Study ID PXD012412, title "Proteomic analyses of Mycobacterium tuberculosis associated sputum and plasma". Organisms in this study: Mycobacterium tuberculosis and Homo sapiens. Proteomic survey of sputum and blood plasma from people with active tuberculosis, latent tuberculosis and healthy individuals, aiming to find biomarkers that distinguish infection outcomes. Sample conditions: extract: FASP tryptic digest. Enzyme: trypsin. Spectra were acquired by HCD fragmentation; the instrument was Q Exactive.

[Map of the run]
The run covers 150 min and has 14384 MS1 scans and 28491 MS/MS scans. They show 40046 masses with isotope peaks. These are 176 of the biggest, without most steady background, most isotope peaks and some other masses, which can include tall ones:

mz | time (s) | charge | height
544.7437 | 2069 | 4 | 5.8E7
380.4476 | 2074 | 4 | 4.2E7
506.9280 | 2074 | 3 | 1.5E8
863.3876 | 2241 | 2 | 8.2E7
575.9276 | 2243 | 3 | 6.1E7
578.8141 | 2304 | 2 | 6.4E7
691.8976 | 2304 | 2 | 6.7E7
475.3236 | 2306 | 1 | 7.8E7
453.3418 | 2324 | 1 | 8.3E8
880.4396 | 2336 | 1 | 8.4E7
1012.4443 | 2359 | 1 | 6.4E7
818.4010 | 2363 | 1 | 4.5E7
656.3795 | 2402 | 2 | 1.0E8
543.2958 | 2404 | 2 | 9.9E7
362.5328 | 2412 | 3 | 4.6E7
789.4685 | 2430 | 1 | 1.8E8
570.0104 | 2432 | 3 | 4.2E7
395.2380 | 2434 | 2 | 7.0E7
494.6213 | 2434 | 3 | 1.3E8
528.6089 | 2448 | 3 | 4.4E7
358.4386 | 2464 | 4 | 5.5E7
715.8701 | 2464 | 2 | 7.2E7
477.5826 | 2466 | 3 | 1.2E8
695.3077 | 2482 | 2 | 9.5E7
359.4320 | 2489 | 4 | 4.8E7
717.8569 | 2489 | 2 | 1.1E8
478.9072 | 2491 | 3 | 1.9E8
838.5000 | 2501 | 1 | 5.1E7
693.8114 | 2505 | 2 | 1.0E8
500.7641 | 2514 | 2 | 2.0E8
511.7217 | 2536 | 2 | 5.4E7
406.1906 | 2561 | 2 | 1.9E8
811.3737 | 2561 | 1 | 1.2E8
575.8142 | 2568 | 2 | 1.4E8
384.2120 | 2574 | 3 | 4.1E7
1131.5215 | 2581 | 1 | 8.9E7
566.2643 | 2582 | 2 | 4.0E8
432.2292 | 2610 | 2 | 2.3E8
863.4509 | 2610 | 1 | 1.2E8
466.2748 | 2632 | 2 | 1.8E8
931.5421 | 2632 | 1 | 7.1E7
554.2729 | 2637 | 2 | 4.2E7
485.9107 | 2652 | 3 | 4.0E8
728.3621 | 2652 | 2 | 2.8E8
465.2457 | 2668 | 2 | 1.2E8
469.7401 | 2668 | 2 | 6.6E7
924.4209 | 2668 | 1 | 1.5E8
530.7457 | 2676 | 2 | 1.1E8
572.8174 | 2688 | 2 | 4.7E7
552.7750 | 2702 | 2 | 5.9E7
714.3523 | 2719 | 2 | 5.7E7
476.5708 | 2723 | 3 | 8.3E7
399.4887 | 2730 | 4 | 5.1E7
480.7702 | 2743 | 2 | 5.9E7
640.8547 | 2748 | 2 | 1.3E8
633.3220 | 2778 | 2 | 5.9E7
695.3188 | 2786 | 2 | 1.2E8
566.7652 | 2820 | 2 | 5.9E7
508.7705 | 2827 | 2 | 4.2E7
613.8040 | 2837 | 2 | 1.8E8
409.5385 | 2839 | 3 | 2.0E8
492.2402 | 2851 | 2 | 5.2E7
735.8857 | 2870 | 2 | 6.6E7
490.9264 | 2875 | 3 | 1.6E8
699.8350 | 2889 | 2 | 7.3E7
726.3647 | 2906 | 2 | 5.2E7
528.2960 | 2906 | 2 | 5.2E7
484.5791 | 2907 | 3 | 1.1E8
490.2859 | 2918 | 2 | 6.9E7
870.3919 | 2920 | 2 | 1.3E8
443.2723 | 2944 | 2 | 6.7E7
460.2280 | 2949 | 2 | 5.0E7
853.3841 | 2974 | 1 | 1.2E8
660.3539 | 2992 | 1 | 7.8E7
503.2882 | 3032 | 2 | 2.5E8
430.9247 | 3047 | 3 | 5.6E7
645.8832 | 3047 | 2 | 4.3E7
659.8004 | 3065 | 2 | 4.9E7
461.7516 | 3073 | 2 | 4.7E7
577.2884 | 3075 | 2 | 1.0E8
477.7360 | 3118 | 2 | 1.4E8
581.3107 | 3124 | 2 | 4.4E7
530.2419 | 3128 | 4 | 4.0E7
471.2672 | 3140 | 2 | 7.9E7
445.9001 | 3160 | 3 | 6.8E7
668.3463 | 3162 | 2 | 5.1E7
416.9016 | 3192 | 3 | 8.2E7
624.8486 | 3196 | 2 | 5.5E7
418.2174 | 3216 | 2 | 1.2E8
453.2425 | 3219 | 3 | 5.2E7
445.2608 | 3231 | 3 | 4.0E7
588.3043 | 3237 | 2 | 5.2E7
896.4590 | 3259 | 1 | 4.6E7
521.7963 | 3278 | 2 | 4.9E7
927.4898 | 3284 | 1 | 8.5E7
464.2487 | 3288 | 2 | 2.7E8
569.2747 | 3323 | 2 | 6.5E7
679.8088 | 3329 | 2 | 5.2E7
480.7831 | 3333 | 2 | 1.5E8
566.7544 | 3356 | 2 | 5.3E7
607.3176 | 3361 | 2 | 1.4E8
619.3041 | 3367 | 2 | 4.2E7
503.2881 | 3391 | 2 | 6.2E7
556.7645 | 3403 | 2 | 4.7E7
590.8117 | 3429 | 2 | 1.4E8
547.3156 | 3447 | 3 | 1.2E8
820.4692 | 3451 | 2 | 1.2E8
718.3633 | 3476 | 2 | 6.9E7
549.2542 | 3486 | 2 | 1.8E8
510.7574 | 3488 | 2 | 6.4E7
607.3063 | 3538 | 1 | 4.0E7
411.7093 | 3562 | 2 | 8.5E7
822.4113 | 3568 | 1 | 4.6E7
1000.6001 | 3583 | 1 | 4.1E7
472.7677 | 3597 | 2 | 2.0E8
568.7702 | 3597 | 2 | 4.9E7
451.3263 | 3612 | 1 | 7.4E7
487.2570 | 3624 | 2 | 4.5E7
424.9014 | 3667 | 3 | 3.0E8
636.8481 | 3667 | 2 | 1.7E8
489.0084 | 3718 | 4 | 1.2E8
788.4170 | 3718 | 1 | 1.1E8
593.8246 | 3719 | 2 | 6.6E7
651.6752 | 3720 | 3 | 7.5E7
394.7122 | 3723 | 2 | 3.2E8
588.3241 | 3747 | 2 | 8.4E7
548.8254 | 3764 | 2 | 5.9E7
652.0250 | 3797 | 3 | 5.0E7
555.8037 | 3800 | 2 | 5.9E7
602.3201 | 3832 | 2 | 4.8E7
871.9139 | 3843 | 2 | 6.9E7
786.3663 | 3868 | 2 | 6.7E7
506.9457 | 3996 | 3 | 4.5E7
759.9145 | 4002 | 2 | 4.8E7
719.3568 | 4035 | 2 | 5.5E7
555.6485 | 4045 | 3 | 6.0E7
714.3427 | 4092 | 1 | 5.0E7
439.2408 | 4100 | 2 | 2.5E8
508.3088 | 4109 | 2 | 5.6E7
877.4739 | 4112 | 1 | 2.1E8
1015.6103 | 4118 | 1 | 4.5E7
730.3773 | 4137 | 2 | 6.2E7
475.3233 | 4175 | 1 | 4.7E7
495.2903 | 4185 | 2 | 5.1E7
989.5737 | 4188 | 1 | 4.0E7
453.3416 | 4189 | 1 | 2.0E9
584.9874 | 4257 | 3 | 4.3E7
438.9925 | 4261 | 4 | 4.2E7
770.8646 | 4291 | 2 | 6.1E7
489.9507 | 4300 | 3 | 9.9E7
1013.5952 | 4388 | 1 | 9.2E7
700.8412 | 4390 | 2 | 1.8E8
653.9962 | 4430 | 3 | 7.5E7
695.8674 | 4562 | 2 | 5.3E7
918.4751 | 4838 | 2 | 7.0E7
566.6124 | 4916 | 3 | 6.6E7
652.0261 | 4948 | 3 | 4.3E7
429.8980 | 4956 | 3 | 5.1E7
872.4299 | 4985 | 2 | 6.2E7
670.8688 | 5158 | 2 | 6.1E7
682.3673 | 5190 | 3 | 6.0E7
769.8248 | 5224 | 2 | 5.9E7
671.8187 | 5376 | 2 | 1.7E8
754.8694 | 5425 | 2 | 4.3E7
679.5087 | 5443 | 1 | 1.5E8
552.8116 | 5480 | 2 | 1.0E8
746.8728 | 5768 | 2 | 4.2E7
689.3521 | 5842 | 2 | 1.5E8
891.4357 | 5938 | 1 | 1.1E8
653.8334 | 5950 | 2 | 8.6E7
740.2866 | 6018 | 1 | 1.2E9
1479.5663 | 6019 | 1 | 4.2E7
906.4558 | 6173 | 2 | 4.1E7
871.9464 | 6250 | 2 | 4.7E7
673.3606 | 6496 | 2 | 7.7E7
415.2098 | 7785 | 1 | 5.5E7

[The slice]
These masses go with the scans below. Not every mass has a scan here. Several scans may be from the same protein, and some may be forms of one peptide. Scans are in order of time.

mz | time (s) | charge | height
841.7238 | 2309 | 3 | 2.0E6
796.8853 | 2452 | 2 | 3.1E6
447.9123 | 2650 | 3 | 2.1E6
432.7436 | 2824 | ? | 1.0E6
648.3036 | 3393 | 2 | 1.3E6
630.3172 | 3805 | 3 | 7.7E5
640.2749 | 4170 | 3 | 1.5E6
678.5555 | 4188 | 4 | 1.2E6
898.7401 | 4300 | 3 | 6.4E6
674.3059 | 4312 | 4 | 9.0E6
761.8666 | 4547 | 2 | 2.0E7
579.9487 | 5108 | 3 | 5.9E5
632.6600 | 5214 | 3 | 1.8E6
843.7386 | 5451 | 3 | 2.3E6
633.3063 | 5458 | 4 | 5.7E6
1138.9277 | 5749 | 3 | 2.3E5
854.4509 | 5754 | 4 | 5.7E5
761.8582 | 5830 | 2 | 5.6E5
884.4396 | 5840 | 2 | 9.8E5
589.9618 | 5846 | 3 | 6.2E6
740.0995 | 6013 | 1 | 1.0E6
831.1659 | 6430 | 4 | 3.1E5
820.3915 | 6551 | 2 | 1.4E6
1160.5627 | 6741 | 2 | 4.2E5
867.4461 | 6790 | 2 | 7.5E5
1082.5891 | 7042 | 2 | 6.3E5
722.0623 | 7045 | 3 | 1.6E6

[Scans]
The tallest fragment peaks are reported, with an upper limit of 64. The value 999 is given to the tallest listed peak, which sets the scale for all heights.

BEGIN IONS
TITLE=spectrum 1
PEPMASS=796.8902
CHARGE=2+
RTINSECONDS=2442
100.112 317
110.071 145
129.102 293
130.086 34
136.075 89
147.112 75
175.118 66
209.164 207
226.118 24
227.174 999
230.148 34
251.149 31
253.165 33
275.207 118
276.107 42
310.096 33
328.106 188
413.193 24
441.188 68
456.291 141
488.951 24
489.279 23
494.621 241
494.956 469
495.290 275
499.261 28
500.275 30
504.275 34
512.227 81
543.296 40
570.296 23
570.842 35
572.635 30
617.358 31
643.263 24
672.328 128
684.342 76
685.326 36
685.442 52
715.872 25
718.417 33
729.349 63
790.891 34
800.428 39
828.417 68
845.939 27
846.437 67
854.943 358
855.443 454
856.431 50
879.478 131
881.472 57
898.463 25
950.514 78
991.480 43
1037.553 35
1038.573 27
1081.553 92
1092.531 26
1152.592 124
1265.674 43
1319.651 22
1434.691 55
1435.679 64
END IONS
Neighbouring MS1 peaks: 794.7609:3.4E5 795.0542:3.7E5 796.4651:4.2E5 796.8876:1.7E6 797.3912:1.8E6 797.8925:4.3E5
Peptide call: SCHLAMAPNHAVVSR
Est. probability: 0.90
Close rivals: none
Protein: Lactotransferrin (LTF, P02788)
Peak labels: {"y1": 175.118, "y8": 879.478, "y9": 950.514, "y10": 1081.553, "y11": 1152.592, "y12": 1265.674, "b3": 328.106, "b4": 441.188, "b5": 512.227, "b6": 643.263, "b3-H2O": 310.096, "a4": 413.193, "imm(H)": 110.071}

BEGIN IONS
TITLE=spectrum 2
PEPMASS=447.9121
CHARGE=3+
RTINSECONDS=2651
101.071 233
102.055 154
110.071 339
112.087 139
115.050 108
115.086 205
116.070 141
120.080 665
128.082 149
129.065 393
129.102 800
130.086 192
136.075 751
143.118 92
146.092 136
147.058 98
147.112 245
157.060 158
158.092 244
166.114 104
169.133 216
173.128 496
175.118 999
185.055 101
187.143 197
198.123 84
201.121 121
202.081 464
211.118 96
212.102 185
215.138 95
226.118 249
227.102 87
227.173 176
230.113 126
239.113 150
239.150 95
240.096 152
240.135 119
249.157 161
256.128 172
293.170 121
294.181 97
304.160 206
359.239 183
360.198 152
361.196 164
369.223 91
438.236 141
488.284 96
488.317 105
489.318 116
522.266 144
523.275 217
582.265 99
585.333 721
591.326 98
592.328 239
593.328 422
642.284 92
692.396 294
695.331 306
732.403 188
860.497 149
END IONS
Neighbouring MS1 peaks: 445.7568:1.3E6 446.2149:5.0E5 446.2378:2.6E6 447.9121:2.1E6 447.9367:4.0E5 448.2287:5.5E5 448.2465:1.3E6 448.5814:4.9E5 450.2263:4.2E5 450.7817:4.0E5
Peptide call: QQPQKFPEALR
Est. probability: 0.99
Close rivals: none
Protein: Integrin alpha-M (ITGAM, P11215)
Peak labels: {"y1": 175.118, "y3": 359.239, "y4": 488.284, "y5": 585.333, "y5^2+": 293.170, "y6": 732.403, "y7": 860.497, "y1-NH3": 158.092, "b2-H2O": 239.113, "b2-NH3": 240.096, "a1": 101.071, "imm(E)": 102.055, "imm(R-NH3)": 112.087, "imm(F)": 120.080}

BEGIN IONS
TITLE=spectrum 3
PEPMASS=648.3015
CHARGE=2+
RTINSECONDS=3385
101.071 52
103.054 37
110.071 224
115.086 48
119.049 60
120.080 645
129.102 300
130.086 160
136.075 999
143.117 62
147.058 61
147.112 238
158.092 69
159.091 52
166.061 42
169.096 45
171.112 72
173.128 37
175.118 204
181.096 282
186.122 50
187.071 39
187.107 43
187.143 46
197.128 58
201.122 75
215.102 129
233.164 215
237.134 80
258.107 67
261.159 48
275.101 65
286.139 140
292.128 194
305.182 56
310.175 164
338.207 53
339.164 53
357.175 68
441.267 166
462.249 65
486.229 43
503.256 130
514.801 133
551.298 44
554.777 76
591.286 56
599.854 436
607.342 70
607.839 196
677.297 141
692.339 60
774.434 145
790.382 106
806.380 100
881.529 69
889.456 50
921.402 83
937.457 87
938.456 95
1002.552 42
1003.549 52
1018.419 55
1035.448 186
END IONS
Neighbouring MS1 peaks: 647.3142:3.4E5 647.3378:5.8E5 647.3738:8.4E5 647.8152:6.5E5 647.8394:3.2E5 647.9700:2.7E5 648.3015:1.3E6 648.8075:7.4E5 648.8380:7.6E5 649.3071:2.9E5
Peptide call: LFNDNTECLAR
Est. probability: 0.98
Close rivals: none
Protein: Lactotransferrin (LTF, P02788)
Peak labels: {"y1": 175.118, "y4": 462.249, "y5": 591.286, "y6": 692.339, "y7": 806.380, "y8": 921.402, "y9": 1035.448, "b2": 261.159, "y1-NH3": 158.092, "y9-NH3": 1018.419, "a2": 233.164, "imm(F)": 120.080}

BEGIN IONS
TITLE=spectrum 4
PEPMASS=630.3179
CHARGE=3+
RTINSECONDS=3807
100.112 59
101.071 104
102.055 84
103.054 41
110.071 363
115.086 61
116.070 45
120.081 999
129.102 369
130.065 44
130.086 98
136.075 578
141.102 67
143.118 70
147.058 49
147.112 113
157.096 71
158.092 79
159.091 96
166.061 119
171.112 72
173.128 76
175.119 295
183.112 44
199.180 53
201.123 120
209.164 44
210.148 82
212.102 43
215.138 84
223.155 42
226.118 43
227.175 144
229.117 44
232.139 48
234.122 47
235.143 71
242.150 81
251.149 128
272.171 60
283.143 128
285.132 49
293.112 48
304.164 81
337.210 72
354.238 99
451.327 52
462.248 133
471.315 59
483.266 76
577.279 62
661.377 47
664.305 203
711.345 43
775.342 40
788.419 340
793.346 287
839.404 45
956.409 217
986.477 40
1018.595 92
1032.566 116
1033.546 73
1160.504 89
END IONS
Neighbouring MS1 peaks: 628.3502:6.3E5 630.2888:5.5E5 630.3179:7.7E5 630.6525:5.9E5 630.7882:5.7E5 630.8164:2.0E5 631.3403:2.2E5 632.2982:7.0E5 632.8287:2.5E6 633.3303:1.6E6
Peptide call: IHFTFKEFQNNPNPR
Est. probability: 0.99
Close rivals: none
Protein: Integrin alpha-M (ITGAM, P11215)
Peak labels: {"y1": 175.119, "y2": 272.171, "y4": 483.266, "y6": 711.345, "y7": 839.404, "y8": 986.477, "b2": 251.149, "y1-NH3": 158.092, "a2": 223.155, "imm(Q)": 101.071, "imm(E)": 102.055, "imm(H)": 110.071, "imm(F)": 120.081}

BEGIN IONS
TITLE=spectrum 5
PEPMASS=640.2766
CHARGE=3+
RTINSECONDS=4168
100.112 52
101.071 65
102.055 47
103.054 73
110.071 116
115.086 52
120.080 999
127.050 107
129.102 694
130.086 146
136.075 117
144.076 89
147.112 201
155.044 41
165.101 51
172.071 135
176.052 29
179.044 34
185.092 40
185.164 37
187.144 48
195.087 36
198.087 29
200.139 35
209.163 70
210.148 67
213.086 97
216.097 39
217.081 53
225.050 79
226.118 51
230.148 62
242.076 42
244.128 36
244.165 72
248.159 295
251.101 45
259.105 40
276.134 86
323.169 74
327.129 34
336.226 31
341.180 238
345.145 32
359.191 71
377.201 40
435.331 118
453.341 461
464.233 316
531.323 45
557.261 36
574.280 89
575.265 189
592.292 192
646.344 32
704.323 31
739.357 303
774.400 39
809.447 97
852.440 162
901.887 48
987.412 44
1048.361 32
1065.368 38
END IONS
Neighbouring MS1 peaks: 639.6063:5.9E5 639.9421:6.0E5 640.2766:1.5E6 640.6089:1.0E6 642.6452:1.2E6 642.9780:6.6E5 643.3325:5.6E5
Peptide call: NGSDCPDKFCLFQSETK
Est. probability: 0.99
Close rivals: none
Protein: Lactotransferrin (LTF, P02788)
Peak labels: {"y1": 147.112, "y2": 248.159, "y3": 377.201, "y4": 464.233, "y5": 592.292, "y6": 739.357, "y7": 852.440, "b2": 172.071, "b3": 259.105, "y1-H2O": 129.102, "y1-NH3": 130.086, "y2-H2O": 230.148, "y3-H2O": 359.191, "y5-H2O": 574.280, "y5-NH3": 575.265, "b2-NH3": 155.044, "b3-NH3": 242.076, "a2": 144.076, "internal-PD-CO": 185.092, "internal-QS-H2O": 198.087, "internal-PD": 213.086, "internal-QS": 216.097, "internal-SE": 217.081, "internal-DK": 244.128, "internal-FQ": 276.134, "internal-PDK": 341.180, "imm(Q)": 101.071, "imm(E)": 102.055, "imm(F)": 120.080}

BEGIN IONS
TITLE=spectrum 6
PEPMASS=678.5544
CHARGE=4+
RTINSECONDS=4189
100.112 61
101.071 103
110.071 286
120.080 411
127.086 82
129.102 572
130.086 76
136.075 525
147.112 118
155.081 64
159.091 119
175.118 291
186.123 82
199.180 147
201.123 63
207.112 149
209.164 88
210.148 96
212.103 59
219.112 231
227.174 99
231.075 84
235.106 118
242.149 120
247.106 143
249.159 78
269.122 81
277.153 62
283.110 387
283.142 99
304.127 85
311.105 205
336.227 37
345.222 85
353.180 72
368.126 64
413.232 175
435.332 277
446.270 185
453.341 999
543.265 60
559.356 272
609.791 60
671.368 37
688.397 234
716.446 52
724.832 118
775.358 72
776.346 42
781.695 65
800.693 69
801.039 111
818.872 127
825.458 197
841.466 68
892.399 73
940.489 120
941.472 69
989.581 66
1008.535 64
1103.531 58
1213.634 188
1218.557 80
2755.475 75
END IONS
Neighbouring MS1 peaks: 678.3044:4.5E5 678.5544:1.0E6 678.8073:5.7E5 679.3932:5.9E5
Peptide call: M(ox)YGPGGGKYFSTTEDYDHEITGLR with an M+1 precursor
Est. probability: 0.99
Close rivals: none
Protein: Pancreatic adenocarcinoma up-regulated factor (ZG16B, Q96DA0)
Peak labels: {"y1": 175.118, "y3": 345.222, "y4": 446.270, "y5": 559.356, "y6": 688.397, "y7": 825.458, "y7^2+": 413.232, "y8": 940.489, "y9": 1103.531, "y10": 1218.557, "y10^2+": 609.791, "y12^2+": 724.832, "y13^2+": 775.358, "y14^2+": 818.872, "y15^2+": 892.399, "y21^3+": 781.695, "y22^3+": 800.693, "b2": 311.105, "b3": 368.126, "y6-NH3": 671.368, "y9-H2O^2+": 543.265, "b2-CH4SO": 247.106, "b3-CH4SO": 304.127, "a2": 283.110, "internal-GP-CO": 127.086, "internal-GP": 155.081, "internal-GK": 186.123, "internal-FS-CO": 207.112, "internal-GPG": 212.103, "internal-FS": 235.106, "internal-GPGG": 269.122, "imm(H)": 110.071, "imm(F)": 120.080, "imm(Y)": 136.075}

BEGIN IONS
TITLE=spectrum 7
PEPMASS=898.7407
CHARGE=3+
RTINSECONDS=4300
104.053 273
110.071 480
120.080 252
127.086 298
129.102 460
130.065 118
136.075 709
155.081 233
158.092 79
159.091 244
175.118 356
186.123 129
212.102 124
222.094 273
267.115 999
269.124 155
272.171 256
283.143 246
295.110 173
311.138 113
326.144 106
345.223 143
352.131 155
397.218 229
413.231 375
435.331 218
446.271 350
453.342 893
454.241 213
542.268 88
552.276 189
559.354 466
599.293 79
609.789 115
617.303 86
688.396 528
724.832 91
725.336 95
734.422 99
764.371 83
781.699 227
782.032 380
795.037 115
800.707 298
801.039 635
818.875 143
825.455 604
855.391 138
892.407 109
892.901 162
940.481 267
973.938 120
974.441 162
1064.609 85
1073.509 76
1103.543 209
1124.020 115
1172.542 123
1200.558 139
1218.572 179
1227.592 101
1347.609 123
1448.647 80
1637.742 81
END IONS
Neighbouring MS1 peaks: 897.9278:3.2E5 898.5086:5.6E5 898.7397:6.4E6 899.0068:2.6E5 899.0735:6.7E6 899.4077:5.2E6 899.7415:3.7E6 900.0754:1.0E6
Peptide call: MYGPGGGKYFSTTEDYDHEITGLR
Est. probability: 0.99
Close rivals: none
Protein: Pancreatic adenocarcinoma up-regulated factor (ZG16B, Q96DA0)
Peak labels: {"y1": 175.118, "y3": 345.223, "y4": 446.271, "y5": 559.354, "y6": 688.396, "y7": 825.455, "y7^2+": 413.231, "y8": 940.481, "y9": 1103.543, "y9^2+": 552.276, "y10": 1218.572, "y10^2+": 609.789, "y12": 1448.647, "y12^2+": 724.832, "y14^2+": 818.875, "y15^2+": 892.407, "y16^2+": 973.938, "y21^3+": 781.699, "y22^2+": 1200.558, "y22^3+": 800.707, "b2": 295.110, "b3": 352.131, "b13": 1347.609, "y1-NH3": 158.092, "a2": 267.115, "internal-GP-CO": 127.086, "internal-GP": 155.081, "internal-GK": 186.123, "internal-GPG": 212.102, "internal-GPGG": 269.124, "internal-YF-CO": 283.143, "internal-YF": 311.138, "internal-PGGGK": 397.218, "imm(M)": 104.053, "imm(H)": 110.071, "imm(F)": 120.080, "imm(Y)": 136.075, "y12^2+ 13C": 725.336, "y21^3+ 13C": 782.032, "y22^3+ 13C": 801.039, "y15^2+ 13C": 892.901, "y16^2+ 13C": 974.441}

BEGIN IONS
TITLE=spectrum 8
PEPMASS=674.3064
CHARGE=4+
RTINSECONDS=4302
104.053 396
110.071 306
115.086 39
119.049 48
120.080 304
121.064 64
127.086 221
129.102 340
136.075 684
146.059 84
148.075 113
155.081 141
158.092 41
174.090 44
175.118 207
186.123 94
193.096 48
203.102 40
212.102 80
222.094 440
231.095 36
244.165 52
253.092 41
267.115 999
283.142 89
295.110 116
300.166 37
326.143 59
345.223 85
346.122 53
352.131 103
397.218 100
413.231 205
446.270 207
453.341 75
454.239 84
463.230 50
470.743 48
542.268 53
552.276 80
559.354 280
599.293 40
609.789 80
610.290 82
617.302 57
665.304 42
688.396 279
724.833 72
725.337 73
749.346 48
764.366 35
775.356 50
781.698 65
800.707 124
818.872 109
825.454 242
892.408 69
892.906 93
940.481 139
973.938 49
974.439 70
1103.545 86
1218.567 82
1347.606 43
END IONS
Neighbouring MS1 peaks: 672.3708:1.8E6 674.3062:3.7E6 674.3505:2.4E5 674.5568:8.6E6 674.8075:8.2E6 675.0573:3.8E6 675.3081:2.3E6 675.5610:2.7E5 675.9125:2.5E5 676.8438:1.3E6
The same neutral mass as scan 7, in a different charge state and at about the same time. The peaks in common include scan 7's y10, y10^2+, y12^2+, y14^2+, y15^2+, y16^2+, y21^3+ and y22^3+.
Peptide call: MYGPGGGKYFSTTEDYDHEITGLR
Est. probability: 0.99
Close rivals: none
Protein: Pancreatic adenocarcinoma up-regulated factor (ZG16B, Q96DA0)
Peak labels: {"y1": 175.118, "y3": 345.223, "y4": 446.270, "y5": 559.354, "y6": 688.396, "y7": 825.454, "y7^2+": 413.231, "y8": 940.481, "y8^2+": 470.743, "y9": 1103.545, "y9^2+": 552.276, "y10": 1218.567, "y10^2+": 609.789, "y12^2+": 724.833, "y13^2+": 775.356, "y14^2+": 818.872, "y15^2+": 892.408, "y16^2+": 973.938, "y20^3+": 749.346, "y21^3+": 781.698, "y22^3+": 800.707, "b2": 295.110, "b3": 352.131, "b13": 1347.606, "y1-NH3": 158.092, "b13-H2O^2+": 665.304, "a2": 267.115, "internal-GP-CO": 127.086, "internal-GP": 155.081, "internal-GK": 186.123, "internal-TT": 203.102, "internal-GPG": 212.102, "internal-TE": 231.095, "internal-DH": 253.092, "internal-GGGK": 300.166, "internal-TED": 346.122, "internal-PGGGK": 397.218, "imm(M)": 104.053, "imm(H)": 110.071, "imm(F)": 120.080, "imm(Y)": 136.075, "y10^2+ 13C": 610.290, "y12^2+ 13C": 725.337, "y15^2+ 13C": 892.906, "y16^2+ 13C": 974.439}

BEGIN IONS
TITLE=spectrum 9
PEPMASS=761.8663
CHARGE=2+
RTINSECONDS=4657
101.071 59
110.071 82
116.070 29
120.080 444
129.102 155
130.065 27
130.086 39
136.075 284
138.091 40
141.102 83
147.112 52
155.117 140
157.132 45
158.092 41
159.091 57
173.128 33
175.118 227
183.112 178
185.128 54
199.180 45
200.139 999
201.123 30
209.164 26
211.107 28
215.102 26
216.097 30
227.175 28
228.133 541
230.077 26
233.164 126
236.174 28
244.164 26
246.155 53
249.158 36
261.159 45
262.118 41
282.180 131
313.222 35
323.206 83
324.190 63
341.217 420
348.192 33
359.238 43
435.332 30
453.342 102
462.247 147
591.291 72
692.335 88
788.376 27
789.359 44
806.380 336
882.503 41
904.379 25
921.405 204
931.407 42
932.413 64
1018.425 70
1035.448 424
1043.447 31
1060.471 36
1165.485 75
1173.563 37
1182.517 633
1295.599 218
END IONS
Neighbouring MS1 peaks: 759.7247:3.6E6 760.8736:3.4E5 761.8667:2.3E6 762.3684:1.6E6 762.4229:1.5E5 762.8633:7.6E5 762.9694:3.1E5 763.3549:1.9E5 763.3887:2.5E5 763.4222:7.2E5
Compared with scan 3, this peptide measures about 227.13 Da heavier. The peaks in common include that scan's y1, y4, y5, y6, y7, y8 and y9.
Peptide call: NLLFNDNTECLAR
Est. probability: 0.99
Close rivals: none
Protein: Lactotransferrin (LTF, P02788)
Peak labels: {"y1": 175.118, "y2": 246.155, "y3": 359.238, "y4": 462.247, "y5": 591.291, "y6": 692.335, "y7": 806.380, "y8": 921.405, "y9": 1035.448, "y10": 1182.517, "y11": 1295.599, "b2": 228.133, "b3": 341.217, "y1-NH3": 158.092, "y7-H2O": 788.376, "y7-NH3": 789.359, "y8-NH3": 904.379, "y9-NH3": 1018.425, "y10-NH3": 1165.485, "b2-NH3": 211.107, "b3-H2O": 323.206, "b3-NH3": 324.190, "a2": 200.139, "a3": 313.222, "internal-LA-CO": 157.132, "internal-LA": 185.128, "internal-LL-CO": 199.180, "internal-NT": 216.097, "internal-LL": 227.175, "internal-ND": 230.077, "internal-LF-CO": 233.164, "internal-LF": 261.159, "internal-FN": 262.118, "imm(F)": 120.080}

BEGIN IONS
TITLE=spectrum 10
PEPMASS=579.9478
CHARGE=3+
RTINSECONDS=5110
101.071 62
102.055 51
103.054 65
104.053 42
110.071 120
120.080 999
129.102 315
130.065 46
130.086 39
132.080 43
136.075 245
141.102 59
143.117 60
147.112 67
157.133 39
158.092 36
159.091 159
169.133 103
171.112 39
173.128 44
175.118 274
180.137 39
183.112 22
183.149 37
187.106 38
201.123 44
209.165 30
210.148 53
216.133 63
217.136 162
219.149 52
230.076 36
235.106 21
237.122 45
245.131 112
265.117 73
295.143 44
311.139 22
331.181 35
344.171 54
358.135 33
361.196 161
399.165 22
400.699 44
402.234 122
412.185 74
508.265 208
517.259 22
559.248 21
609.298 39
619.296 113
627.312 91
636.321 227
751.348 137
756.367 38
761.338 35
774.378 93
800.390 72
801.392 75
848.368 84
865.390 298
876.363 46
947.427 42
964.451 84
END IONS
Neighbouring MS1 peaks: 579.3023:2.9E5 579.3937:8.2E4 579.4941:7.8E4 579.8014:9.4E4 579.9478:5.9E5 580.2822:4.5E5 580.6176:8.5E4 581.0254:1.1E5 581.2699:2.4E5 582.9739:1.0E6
Peptide call: SKTYFFVNDQFWR
Est. probability: 0.99
Close rivals: none
Protein: Neutrophil collagenase (MMP8, P22894)
Peak labels: {"y1": 175.118, "y2": 361.196, "y3": 508.265, "y4": 636.321, "y5": 751.348, "y6": 865.390, "y7": 964.451, "b2": 216.133, "b5": 627.312, "b6": 774.378, "y1-NH3": 158.092, "y2-NH3": 344.171, "y4-NH3": 619.296, "y6-NH3": 848.368, "y7-NH3": 947.427, "b5-H2O": 609.298, "b6-H2O": 756.367, "internal-ND": 230.076, "internal-TY-CO": 237.122, "internal-TY": 265.117, "internal-FF": 295.143, "internal-YF": 311.139, "internal-NDQ": 358.135, "internal-TYF": 412.185, "internal-TYFF": 559.248, "imm(Q)": 101.071, "imm(F)": 120.080, "imm(Y)": 136.075, "imm(W)": 159.091}

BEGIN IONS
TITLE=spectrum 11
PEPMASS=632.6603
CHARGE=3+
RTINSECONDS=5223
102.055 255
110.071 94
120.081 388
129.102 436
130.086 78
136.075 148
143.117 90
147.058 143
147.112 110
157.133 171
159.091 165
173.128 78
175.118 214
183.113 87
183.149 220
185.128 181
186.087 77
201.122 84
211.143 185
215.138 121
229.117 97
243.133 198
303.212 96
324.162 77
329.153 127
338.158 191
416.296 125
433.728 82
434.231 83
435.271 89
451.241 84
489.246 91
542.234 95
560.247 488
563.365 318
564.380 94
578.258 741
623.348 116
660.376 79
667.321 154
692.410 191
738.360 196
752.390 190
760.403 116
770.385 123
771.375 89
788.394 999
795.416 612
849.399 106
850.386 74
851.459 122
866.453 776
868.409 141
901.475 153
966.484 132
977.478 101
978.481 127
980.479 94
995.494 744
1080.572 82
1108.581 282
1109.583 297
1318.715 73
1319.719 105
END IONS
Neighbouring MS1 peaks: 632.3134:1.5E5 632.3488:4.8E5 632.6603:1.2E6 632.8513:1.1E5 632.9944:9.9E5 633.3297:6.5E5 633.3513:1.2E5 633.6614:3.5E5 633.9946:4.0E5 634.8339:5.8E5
Peptide call: KC(pam)STSPLLEACEFLRK
Est. probability: 0.70
Close rivals: none
Protein: Lactotransferrin (LTF, P02788), if the peptide is right
Peak labels: {"y1": 147.112, "y2": 303.212, "y3": 416.296, "y4": 563.365, "y5": 692.410, "y6": 795.416, "y7": 866.453, "y7^2+": 433.728, "y8": 995.494, "y9": 1108.581, "y11": 1318.715, "b5": 578.258, "b6^2+": 338.158, "b7": 788.394, "b8": 901.475, "b8^2+": 451.241, "y1-H2O": 129.102, "y1-NH3": 130.086, "y8-H2O": 977.478, "y8-H2O^2+": 489.246, "b5-H2O": 560.247, "b6-H2O^2+": 329.153, "b7-H2O": 770.385, "b7-NH3": 771.375, "a7": 760.403, "internal-PL-CO": 183.149, "internal-PL": 211.143, "internal-LE-CO": 215.138, "internal-LE": 243.133, "imm(E)": 102.055, "imm(F)": 120.081, "y7^2+ 13C": 434.231, "y9 13C": 1109.583, "y11 13C": 1319.719}

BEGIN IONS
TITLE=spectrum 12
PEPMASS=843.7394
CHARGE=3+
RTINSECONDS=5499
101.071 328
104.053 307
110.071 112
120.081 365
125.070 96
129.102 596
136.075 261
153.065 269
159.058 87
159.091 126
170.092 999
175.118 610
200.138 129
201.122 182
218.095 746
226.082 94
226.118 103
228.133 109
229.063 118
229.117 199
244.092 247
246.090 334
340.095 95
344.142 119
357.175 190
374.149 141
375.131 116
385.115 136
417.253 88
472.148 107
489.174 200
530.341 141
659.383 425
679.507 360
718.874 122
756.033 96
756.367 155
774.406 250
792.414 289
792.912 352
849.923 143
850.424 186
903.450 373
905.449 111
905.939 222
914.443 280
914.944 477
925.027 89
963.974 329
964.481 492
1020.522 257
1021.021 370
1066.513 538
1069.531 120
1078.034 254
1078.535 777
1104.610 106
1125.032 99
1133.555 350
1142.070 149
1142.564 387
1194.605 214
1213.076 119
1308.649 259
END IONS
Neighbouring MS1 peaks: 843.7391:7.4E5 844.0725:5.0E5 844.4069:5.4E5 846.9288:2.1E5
Peptide call: no peptide assigned

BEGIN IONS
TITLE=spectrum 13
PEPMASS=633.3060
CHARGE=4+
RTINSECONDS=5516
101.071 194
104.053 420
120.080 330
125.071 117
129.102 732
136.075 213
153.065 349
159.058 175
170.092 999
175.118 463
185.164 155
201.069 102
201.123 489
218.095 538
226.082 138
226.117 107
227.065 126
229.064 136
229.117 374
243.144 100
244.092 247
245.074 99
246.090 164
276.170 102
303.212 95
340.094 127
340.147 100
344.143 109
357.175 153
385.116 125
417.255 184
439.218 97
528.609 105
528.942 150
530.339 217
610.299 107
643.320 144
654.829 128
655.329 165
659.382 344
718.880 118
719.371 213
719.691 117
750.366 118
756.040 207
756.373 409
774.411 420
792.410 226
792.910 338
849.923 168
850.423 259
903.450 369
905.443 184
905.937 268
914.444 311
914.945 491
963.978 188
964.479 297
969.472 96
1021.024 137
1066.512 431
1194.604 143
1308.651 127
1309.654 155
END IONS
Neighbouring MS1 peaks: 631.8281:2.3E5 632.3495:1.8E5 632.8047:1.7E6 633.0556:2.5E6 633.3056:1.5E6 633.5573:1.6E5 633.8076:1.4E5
Peptide call: unknown

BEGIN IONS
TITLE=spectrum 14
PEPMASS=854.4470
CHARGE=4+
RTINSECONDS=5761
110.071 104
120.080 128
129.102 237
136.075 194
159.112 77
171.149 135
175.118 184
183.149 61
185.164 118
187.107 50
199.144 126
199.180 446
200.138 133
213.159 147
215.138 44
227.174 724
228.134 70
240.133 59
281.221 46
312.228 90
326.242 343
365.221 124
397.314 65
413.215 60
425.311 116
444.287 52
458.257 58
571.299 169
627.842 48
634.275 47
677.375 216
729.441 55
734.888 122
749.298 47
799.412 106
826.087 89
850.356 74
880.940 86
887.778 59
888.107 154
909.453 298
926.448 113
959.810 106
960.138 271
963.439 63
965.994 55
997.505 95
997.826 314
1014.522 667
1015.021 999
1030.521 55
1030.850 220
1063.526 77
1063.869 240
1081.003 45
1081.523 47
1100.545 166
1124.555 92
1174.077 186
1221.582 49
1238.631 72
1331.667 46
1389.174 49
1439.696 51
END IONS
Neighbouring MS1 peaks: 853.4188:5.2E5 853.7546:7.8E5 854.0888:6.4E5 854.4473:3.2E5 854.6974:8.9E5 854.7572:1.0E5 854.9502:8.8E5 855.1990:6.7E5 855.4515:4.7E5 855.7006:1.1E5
Peptide call: ILVVITDGEKFGDPLGYEDVIPEADREGVIR
Est. probability: 0.99
Close rivals: none
Protein: Integrin alpha-M (ITGAM, P11215)
Peak labels: {"y1": 175.118, "y4": 444.287, "y6": 729.441, "y6^2+": 365.221, "y8^2+": 458.257, "y10^2+": 571.299, "y11^2+": 627.842, "y12^2+": 677.375, "y13^2+": 734.888, "y14^2+": 799.412, "y15^2+": 880.940, "y16^2+": 909.453, "y17^2+": 965.994, "y18^2+": 1014.522, "y20^2+": 1100.545, "y21^2+": 1174.077, "y24^3+": 887.778, "y28^3+": 1030.521, "b2": 227.174, "b3": 326.242, "b4": 425.311, "a2": 199.180, "a4": 397.314, "internal-VV-CO": 171.149, "internal-LV-CO": 185.164, "internal-VV": 199.144, "internal-LV": 213.159, "internal-IT": 215.138, "internal-LVV": 312.228, "imm(F)": 120.080, "imm(Y)": 136.075, "y24^3+ 13C": 888.107, "y18^2+ 13C": 1015.021}

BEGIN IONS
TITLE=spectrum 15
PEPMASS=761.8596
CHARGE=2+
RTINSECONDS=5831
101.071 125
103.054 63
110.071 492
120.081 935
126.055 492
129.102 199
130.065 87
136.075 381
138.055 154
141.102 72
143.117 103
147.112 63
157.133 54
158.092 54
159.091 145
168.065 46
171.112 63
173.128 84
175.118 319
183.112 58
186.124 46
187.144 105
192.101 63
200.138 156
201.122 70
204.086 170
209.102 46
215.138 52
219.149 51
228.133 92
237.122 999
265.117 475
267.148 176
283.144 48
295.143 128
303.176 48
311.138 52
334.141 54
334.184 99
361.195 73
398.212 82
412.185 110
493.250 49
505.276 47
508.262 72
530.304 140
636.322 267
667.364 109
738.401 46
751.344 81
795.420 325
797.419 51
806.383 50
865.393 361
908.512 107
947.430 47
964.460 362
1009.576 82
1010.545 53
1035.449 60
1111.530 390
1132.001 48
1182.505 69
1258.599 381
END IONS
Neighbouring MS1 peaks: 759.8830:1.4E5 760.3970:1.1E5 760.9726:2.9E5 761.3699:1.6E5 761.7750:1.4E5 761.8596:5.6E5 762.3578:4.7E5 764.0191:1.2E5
Compared with scan 10, the neutral mass is about 215.12 Da lighter. The peaks in common include that scan's y1, y2, y3, y4, y5, y6 and y7. Shifted by that mass: scan 10's b5 to 412.185 (b3 here).
Peptide call: TYFFVNDQFWR
Est. probability: 0.99
Close rivals: none
Protein: Neutrophil collagenase (MMP8, P22894)
Peak labels: {"y1": 175.118, "y2": 361.195, "y3": 508.262, "y4": 636.322, "y5": 751.344, "y6": 865.393, "y7": 964.460, "y8": 1111.530, "y9": 1258.599, "b2": 265.117, "b3": 412.185, "y1-NH3": 158.092, "y7-NH3": 947.430, "a2": 237.122, "internal-FF-CO": 267.148, "internal-YF-CO": 283.144, "internal-FF": 295.143, "internal-YF": 311.138, "imm(Q)": 101.071, "imm(F)": 120.081, "imm(Y)": 136.075, "imm(W)": 159.091}

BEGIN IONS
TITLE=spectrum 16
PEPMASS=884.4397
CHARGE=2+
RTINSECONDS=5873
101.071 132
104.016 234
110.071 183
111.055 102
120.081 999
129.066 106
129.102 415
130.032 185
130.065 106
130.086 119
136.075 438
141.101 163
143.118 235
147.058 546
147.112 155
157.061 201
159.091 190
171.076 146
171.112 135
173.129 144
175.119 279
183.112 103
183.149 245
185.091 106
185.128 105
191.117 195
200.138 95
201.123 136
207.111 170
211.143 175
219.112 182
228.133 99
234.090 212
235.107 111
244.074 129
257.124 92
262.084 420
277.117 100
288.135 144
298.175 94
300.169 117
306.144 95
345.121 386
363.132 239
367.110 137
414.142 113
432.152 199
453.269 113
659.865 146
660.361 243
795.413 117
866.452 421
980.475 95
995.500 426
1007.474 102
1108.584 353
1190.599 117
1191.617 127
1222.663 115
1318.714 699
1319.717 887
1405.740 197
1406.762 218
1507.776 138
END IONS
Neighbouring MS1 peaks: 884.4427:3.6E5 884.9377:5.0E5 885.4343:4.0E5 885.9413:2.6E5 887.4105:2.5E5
Peptide call: C(pam)STSPLLEACEFLRK
Est. probability: 0.70
Close rivals: none
Protein: Lactotransferrin (LTF, P02788), if the peptide is right
Peak labels: {"y1": 147.112, "y6": 795.413, "y7": 866.452, "y8": 995.500, "y9": 1108.584, "y11": 1318.714, "y11^2+": 659.865, "y12": 1405.740, "b2": 262.084, "b3": 363.132, "y1-H2O": 129.102, "y1-NH3": 130.086, "b2-H2O": 244.074, "b3-H2O": 345.121, "b4-H2O": 432.152, "a1": 147.058, "a2": 234.090, "internal-PL-CO": 183.149, "internal-SP": 185.091, "internal-PL": 211.143, "internal-EF": 277.117, "internal-SPL": 298.175, "internal-PLLE": 453.269, "imm(F)": 120.081, "y11 13C": 1319.717}

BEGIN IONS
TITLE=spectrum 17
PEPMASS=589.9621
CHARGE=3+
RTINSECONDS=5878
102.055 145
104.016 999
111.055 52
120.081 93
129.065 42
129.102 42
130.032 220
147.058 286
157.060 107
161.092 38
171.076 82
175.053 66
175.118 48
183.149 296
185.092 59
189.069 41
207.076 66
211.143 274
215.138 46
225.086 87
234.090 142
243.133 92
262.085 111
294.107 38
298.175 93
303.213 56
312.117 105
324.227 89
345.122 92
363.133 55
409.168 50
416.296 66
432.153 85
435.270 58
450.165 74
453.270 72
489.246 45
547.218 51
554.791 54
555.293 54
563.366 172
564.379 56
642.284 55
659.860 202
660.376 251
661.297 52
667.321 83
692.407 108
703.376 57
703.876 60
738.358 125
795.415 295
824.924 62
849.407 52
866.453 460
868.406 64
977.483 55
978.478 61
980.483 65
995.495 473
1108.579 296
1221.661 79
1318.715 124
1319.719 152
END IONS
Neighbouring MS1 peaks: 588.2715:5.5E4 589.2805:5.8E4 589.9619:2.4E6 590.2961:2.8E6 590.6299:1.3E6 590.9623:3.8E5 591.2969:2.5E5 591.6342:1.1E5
Peptide call: C(pam)STSPLLEACEFLRK
Est. probability: 0.75
Close rivals: none
Protein: Lactotransferrin (LTF, P02788), if the peptide is right
Peak labels: {"y2": 303.213, "y3": 416.296, "y4": 563.366, "y5": 692.407, "y6": 795.415, "y7": 866.453, "y8": 995.495, "y9": 1108.579, "y9^2+": 554.791, "y10": 1221.661, "y11": 1318.715, "y11^2+": 659.860, "y12^2+": 703.376, "b2": 262.085, "b3": 363.133, "b4": 450.165, "b5": 547.218, "y1-H2O": 129.102, "y8-H2O": 977.483, "y8-H2O^2+": 489.246, "b3-H2O": 345.122, "b4-H2O": 432.153, "b6-H2O": 642.284, "a1": 147.058, "a2": 234.090, "internal-AC": 175.053, "internal-PL-CO": 183.149, "internal-SP": 185.092, "internal-PL": 211.143, "internal-LE-CO": 215.138, "internal-LE": 243.133, "internal-SPL": 298.175, "internal-PLL": 324.227, "internal-PLLE": 453.270, "imm(E)": 102.055, "imm(F)": 120.081, "y9^2+ 13C": 555.293, "y12^2+ 13C": 703.876, "y11 13C": 1319.719}

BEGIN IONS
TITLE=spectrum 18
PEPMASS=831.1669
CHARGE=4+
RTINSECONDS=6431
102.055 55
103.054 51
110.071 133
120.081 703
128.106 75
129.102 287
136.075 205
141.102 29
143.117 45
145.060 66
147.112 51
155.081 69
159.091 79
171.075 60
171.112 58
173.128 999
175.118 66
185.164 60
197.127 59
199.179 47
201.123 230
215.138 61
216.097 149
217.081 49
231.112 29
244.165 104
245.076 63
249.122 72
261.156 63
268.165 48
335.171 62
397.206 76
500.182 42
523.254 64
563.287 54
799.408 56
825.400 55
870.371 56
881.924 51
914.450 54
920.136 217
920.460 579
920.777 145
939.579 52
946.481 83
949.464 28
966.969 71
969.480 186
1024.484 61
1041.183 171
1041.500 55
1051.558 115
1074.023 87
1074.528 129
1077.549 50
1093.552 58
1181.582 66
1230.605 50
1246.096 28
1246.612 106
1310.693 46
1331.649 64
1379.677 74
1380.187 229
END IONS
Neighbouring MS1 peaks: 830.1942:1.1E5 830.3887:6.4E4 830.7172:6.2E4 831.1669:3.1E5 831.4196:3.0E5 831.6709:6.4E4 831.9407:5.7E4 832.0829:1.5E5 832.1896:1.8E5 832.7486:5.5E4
Peptide call: SISGAFPGIESKVDAVFQQEHFFHVFSGPR with an M+1 precursor
Est. probability: 0.90
Close rivals: none
Protein: Neutrophil collagenase (MMP8, P22894)
Peak labels: {"y1": 175.118, "y7": 799.408, "y8": 946.481, "y9": 1093.552, "y10": 1230.605, "y14^2+": 881.924, "y16^2+": 966.969, "y17^2+": 1024.484, "y18^2+": 1074.023, "y20^2+": 1181.582, "y21^2+": 1246.096, "b2": 201.123, "b6": 563.287, "b25^2+": 1379.677, "b25^3+": 920.136, "a2": 173.128, "internal-GI-CO": 143.117, "internal-SG": 145.060, "internal-PG": 155.081, "internal-GI": 171.112, "internal-SGA": 216.097, "internal-ES": 217.081, "internal-PGI": 268.165, "internal-PGIE": 397.206, "imm(E)": 102.055, "imm(H)": 110.071, "imm(F)": 120.081, "y18^2+ 13C": 1074.528, "b25^2+ 13C": 1380.187}

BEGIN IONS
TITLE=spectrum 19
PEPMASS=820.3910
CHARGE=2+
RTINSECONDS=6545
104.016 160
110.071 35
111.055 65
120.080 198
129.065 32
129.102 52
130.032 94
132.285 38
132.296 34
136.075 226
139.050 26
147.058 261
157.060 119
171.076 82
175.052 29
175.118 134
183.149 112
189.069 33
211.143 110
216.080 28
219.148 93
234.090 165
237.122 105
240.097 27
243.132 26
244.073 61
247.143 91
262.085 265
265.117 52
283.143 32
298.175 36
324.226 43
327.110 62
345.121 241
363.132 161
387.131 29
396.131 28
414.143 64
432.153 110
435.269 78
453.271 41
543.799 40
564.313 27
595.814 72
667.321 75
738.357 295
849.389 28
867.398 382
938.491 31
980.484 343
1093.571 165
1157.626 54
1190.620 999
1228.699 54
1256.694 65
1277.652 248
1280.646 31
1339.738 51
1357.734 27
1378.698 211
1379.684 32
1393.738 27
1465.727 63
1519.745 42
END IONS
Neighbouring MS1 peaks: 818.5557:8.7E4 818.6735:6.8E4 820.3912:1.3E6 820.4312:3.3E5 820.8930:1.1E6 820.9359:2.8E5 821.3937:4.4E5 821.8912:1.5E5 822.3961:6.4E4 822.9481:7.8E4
Peptide call: C(pam)STSPLLEACEFLR
Est. probability: 0.90
Close rivals: none
Protein: Lactotransferrin (LTF, P02788)
Peak labels: {"y1": 175.118, "y3": 435.269, "y4": 564.313, "y5": 667.321, "y6": 738.357, "y7": 867.398, "y8": 980.484, "y9": 1093.571, "y10": 1190.620, "y10^2+": 595.814, "y11": 1277.652, "y12": 1378.698, "y13": 1465.727, "b2": 262.085, "b3": 363.132, "y7-H2O": 849.389, "b2-H2O": 244.073, "b3-H2O": 345.121, "b4-H2O": 432.153, "a1": 147.058, "a2": 234.090, "internal-AC": 175.052, "internal-PL-CO": 183.149, "internal-PL": 211.143, "internal-LE": 243.132, "internal-SPL": 298.175, "internal-PLL": 324.226, "internal-PLLE": 453.271, "imm(F)": 120.080}

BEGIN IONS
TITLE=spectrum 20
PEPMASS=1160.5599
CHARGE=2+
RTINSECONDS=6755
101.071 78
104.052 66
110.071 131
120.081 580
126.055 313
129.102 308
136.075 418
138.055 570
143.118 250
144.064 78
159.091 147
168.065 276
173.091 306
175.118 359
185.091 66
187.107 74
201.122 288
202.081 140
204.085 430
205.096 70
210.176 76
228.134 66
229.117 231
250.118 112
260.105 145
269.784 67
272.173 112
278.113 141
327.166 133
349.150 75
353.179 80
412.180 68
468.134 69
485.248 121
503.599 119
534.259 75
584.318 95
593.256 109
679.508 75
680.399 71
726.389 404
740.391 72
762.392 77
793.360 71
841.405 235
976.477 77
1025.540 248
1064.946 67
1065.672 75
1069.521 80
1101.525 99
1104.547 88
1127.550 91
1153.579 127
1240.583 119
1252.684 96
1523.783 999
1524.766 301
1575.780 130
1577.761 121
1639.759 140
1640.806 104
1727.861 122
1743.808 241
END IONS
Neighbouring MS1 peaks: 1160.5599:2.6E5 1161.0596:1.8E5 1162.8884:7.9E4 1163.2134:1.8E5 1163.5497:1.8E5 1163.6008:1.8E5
Peptide call: DISNYGFPSSVQAIDAAVFYR
Est. probability: 0.99
Close rivals: none
Protein: Neutrophil collagenase (MMP8, P22894)
Peak labels: {"y1": 175.118, "y3": 485.248, "y4": 584.318, "y6": 726.389, "y7": 841.405, "y9": 1025.540, "y10": 1153.579, "y14": 1523.783, "y14^2+": 762.392, "y16": 1727.861, "b2": 229.117, "b5": 593.256, "b4-H2O": 412.180, "a2": 201.122, "internal-PS": 185.091, "internal-SV": 187.107, "internal-SN": 202.081, "internal-GF": 205.096, "internal-VQ": 228.134, "internal-NY-CO": 250.118, "internal-NY": 278.113, "imm(Q)": 101.071, "imm(F)": 120.081, "imm(Y)": 136.075}

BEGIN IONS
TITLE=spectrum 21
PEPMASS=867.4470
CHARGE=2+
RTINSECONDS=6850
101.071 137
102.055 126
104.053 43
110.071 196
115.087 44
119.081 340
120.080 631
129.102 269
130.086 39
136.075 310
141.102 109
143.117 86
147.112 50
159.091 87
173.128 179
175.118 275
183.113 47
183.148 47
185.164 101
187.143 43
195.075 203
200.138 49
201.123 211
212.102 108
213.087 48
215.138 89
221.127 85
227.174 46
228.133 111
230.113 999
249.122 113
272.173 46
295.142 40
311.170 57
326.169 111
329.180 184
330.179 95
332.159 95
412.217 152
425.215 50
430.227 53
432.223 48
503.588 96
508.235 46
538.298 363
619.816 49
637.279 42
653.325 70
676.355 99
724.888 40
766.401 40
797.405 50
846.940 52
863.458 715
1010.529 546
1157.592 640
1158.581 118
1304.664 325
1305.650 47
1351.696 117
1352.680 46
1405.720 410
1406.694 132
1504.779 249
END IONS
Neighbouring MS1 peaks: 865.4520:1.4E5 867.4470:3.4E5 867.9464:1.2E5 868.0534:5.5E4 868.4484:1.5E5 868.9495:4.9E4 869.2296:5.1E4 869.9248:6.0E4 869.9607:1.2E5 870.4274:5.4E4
Peptide call: TQVTFFFPLDLSYR
Est. probability: 0.99
Close rivals: none
Protein: Integrin alpha-M (ITGAM, P11215)
Peak labels: {"y1": 175.118, "y3": 425.215, "y4": 538.298, "y5": 653.325, "y6": 766.401, "y7": 863.458, "y8": 1010.529, "y9": 1157.592, "y10": 1304.664, "y11": 1405.720, "y12": 1504.779, "b2": 230.113, "b3": 329.180, "b4": 430.227, "b2-H2O": 212.102, "b2-NH3": 213.087, "b3-H2O": 311.170, "b4-H2O": 412.217, "internal-VT-CO": 173.128, "internal-VT-H2O": 183.113, "internal-QV-CO": 200.138, "internal-VT": 201.123, "internal-TF-CO": 221.127, "internal-QV": 228.133, "internal-TF": 249.122, "internal-FF": 295.142, "internal-PLD": 326.169, "imm(Q)": 101.071, "imm(F)": 120.080, "imm(Y)": 136.075}

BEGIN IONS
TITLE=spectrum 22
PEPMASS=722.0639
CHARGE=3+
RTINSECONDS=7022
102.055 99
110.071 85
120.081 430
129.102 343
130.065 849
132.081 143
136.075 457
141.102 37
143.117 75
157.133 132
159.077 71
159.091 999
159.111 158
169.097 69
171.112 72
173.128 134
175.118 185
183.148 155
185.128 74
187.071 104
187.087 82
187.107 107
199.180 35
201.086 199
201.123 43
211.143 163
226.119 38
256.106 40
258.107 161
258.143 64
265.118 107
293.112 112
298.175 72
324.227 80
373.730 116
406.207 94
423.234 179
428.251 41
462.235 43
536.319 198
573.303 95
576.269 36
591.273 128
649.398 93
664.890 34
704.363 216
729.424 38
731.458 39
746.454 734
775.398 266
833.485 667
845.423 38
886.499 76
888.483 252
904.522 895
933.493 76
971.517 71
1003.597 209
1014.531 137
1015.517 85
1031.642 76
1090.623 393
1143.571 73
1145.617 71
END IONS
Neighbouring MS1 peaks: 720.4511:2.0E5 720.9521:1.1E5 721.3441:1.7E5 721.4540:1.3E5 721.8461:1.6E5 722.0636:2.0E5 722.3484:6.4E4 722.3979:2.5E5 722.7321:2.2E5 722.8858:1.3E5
Peptide call: AIKDAFELWSVASPLIFTR
Est. probability: 0.99
Close rivals: none
Protein: Neutrophil collagenase (MMP8, P22894)
Peak labels: {"y1": 175.118, "y3": 423.234, "y4": 536.319, "y5": 649.398, "y6": 746.454, "y6^2+": 373.730, "y7": 833.485, "y8": 904.522, "y9": 1003.597, "y10": 1090.623, "b2": 185.128, "b4": 428.251, "b7": 775.398, "b8": 888.483, "y3-NH3": 406.207, "y6-NH3": 729.424, "b10-H2O": 1143.571, "a2": 157.133, "internal-VA-CO": 143.117, "internal-AS": 159.077, "internal-SV-CO": 159.111, "internal-SV-H2O": 169.097, "internal-VA": 171.112, "internal-PL-CO": 183.148, "internal-DA": 187.071, "internal-SV": 187.107, "internal-PL": 211.143, "internal-SVA": 258.143, "internal-SPL": 298.175, "internal-PLI": 324.227, "internal-KDAF": 462.235, "imm(E)": 102.055, "imm(F)": 120.081, "imm(W)": 159.091}

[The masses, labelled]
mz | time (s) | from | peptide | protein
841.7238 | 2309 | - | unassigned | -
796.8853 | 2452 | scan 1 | SCHLAMAPNHAVVSR | LTF
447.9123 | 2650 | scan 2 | QQPQKFPEALR | ITGAM
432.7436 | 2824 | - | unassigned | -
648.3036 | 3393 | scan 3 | LFNDNTECLAR | LTF
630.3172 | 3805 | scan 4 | IHFTFKEFQNNPNPR | ITGAM
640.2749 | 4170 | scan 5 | NGSDCPDKFCLFQSETK | LTF
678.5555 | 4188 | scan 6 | M(ox)YGPGGGKYFSTTEDYDHEITGLR with an M+1 precursor | ZG16B
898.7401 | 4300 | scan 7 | MYGPGGGKYFSTTEDYDHEITGLR | ZG16B
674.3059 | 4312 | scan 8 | MYGPGGGKYFSTTEDYDHEITGLR | ZG16B
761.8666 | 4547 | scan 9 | NLLFNDNTECLAR | LTF
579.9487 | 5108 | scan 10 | SKTYFFVNDQFWR | MMP8
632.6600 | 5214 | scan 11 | KC(pam)STSPLLEACEFLRK (uncertain) | LTF, if the peptide is right
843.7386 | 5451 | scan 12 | unassigned | -
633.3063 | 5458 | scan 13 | unassigned | -
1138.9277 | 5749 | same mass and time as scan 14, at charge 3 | ILVVITDGEKFGDPLGYEDVIPEADREGVIR | ITGAM
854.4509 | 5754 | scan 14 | ILVVITDGEKFGDPLGYEDVIPEADREGVIR | ITGAM
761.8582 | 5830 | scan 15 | TYFFVNDQFWR | MMP8
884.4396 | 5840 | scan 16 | C(pam)STSPLLEACEFLRK (uncertain) | LTF, if the peptide is right
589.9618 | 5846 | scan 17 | C(pam)STSPLLEACEFLRK (uncertain) | LTF, if the peptide is right
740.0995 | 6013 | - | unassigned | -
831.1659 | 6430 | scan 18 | SISGAFPGIESKVDAVFQQEHFFHVFSGPR with an M+1 precursor | MMP8
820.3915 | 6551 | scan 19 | C(pam)STSPLLEACEFLR | LTF
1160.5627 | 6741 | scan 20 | DISNYGFPSSVQAIDAAVFYR | MMP8
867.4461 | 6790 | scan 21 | TQVTFFFPLDLSYR | ITGAM
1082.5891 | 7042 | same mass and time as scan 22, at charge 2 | AIKDAFELWSVASPLIFTR | MMP8
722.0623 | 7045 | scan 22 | AIKDAFELWSVASPLIFTR | MMP8

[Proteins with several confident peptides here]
- Scans 1, 3, 5, 9 and 19: 5 peptides of Lactotransferrin (LTF, P02788). These scans cover residues 607-621, 642-671 and 696-709 of its 710 residues. Scans 11, 16 and 17 may belong here too.
- Scans 2, 4, 14 and 21: 4 peptides of Integrin alpha-M (ITGAM, P11215). These scans cover residues 132-142, 198-212, 252-282 and 816-829 of its 1152 residues.
- Scans 10, 15, 18, 20 and 22: 5 peptides of Neutrophil collagenase (MMP8, P22894). These scans cover residues 132-150, 364-397 and 412-441 of its 467 residues.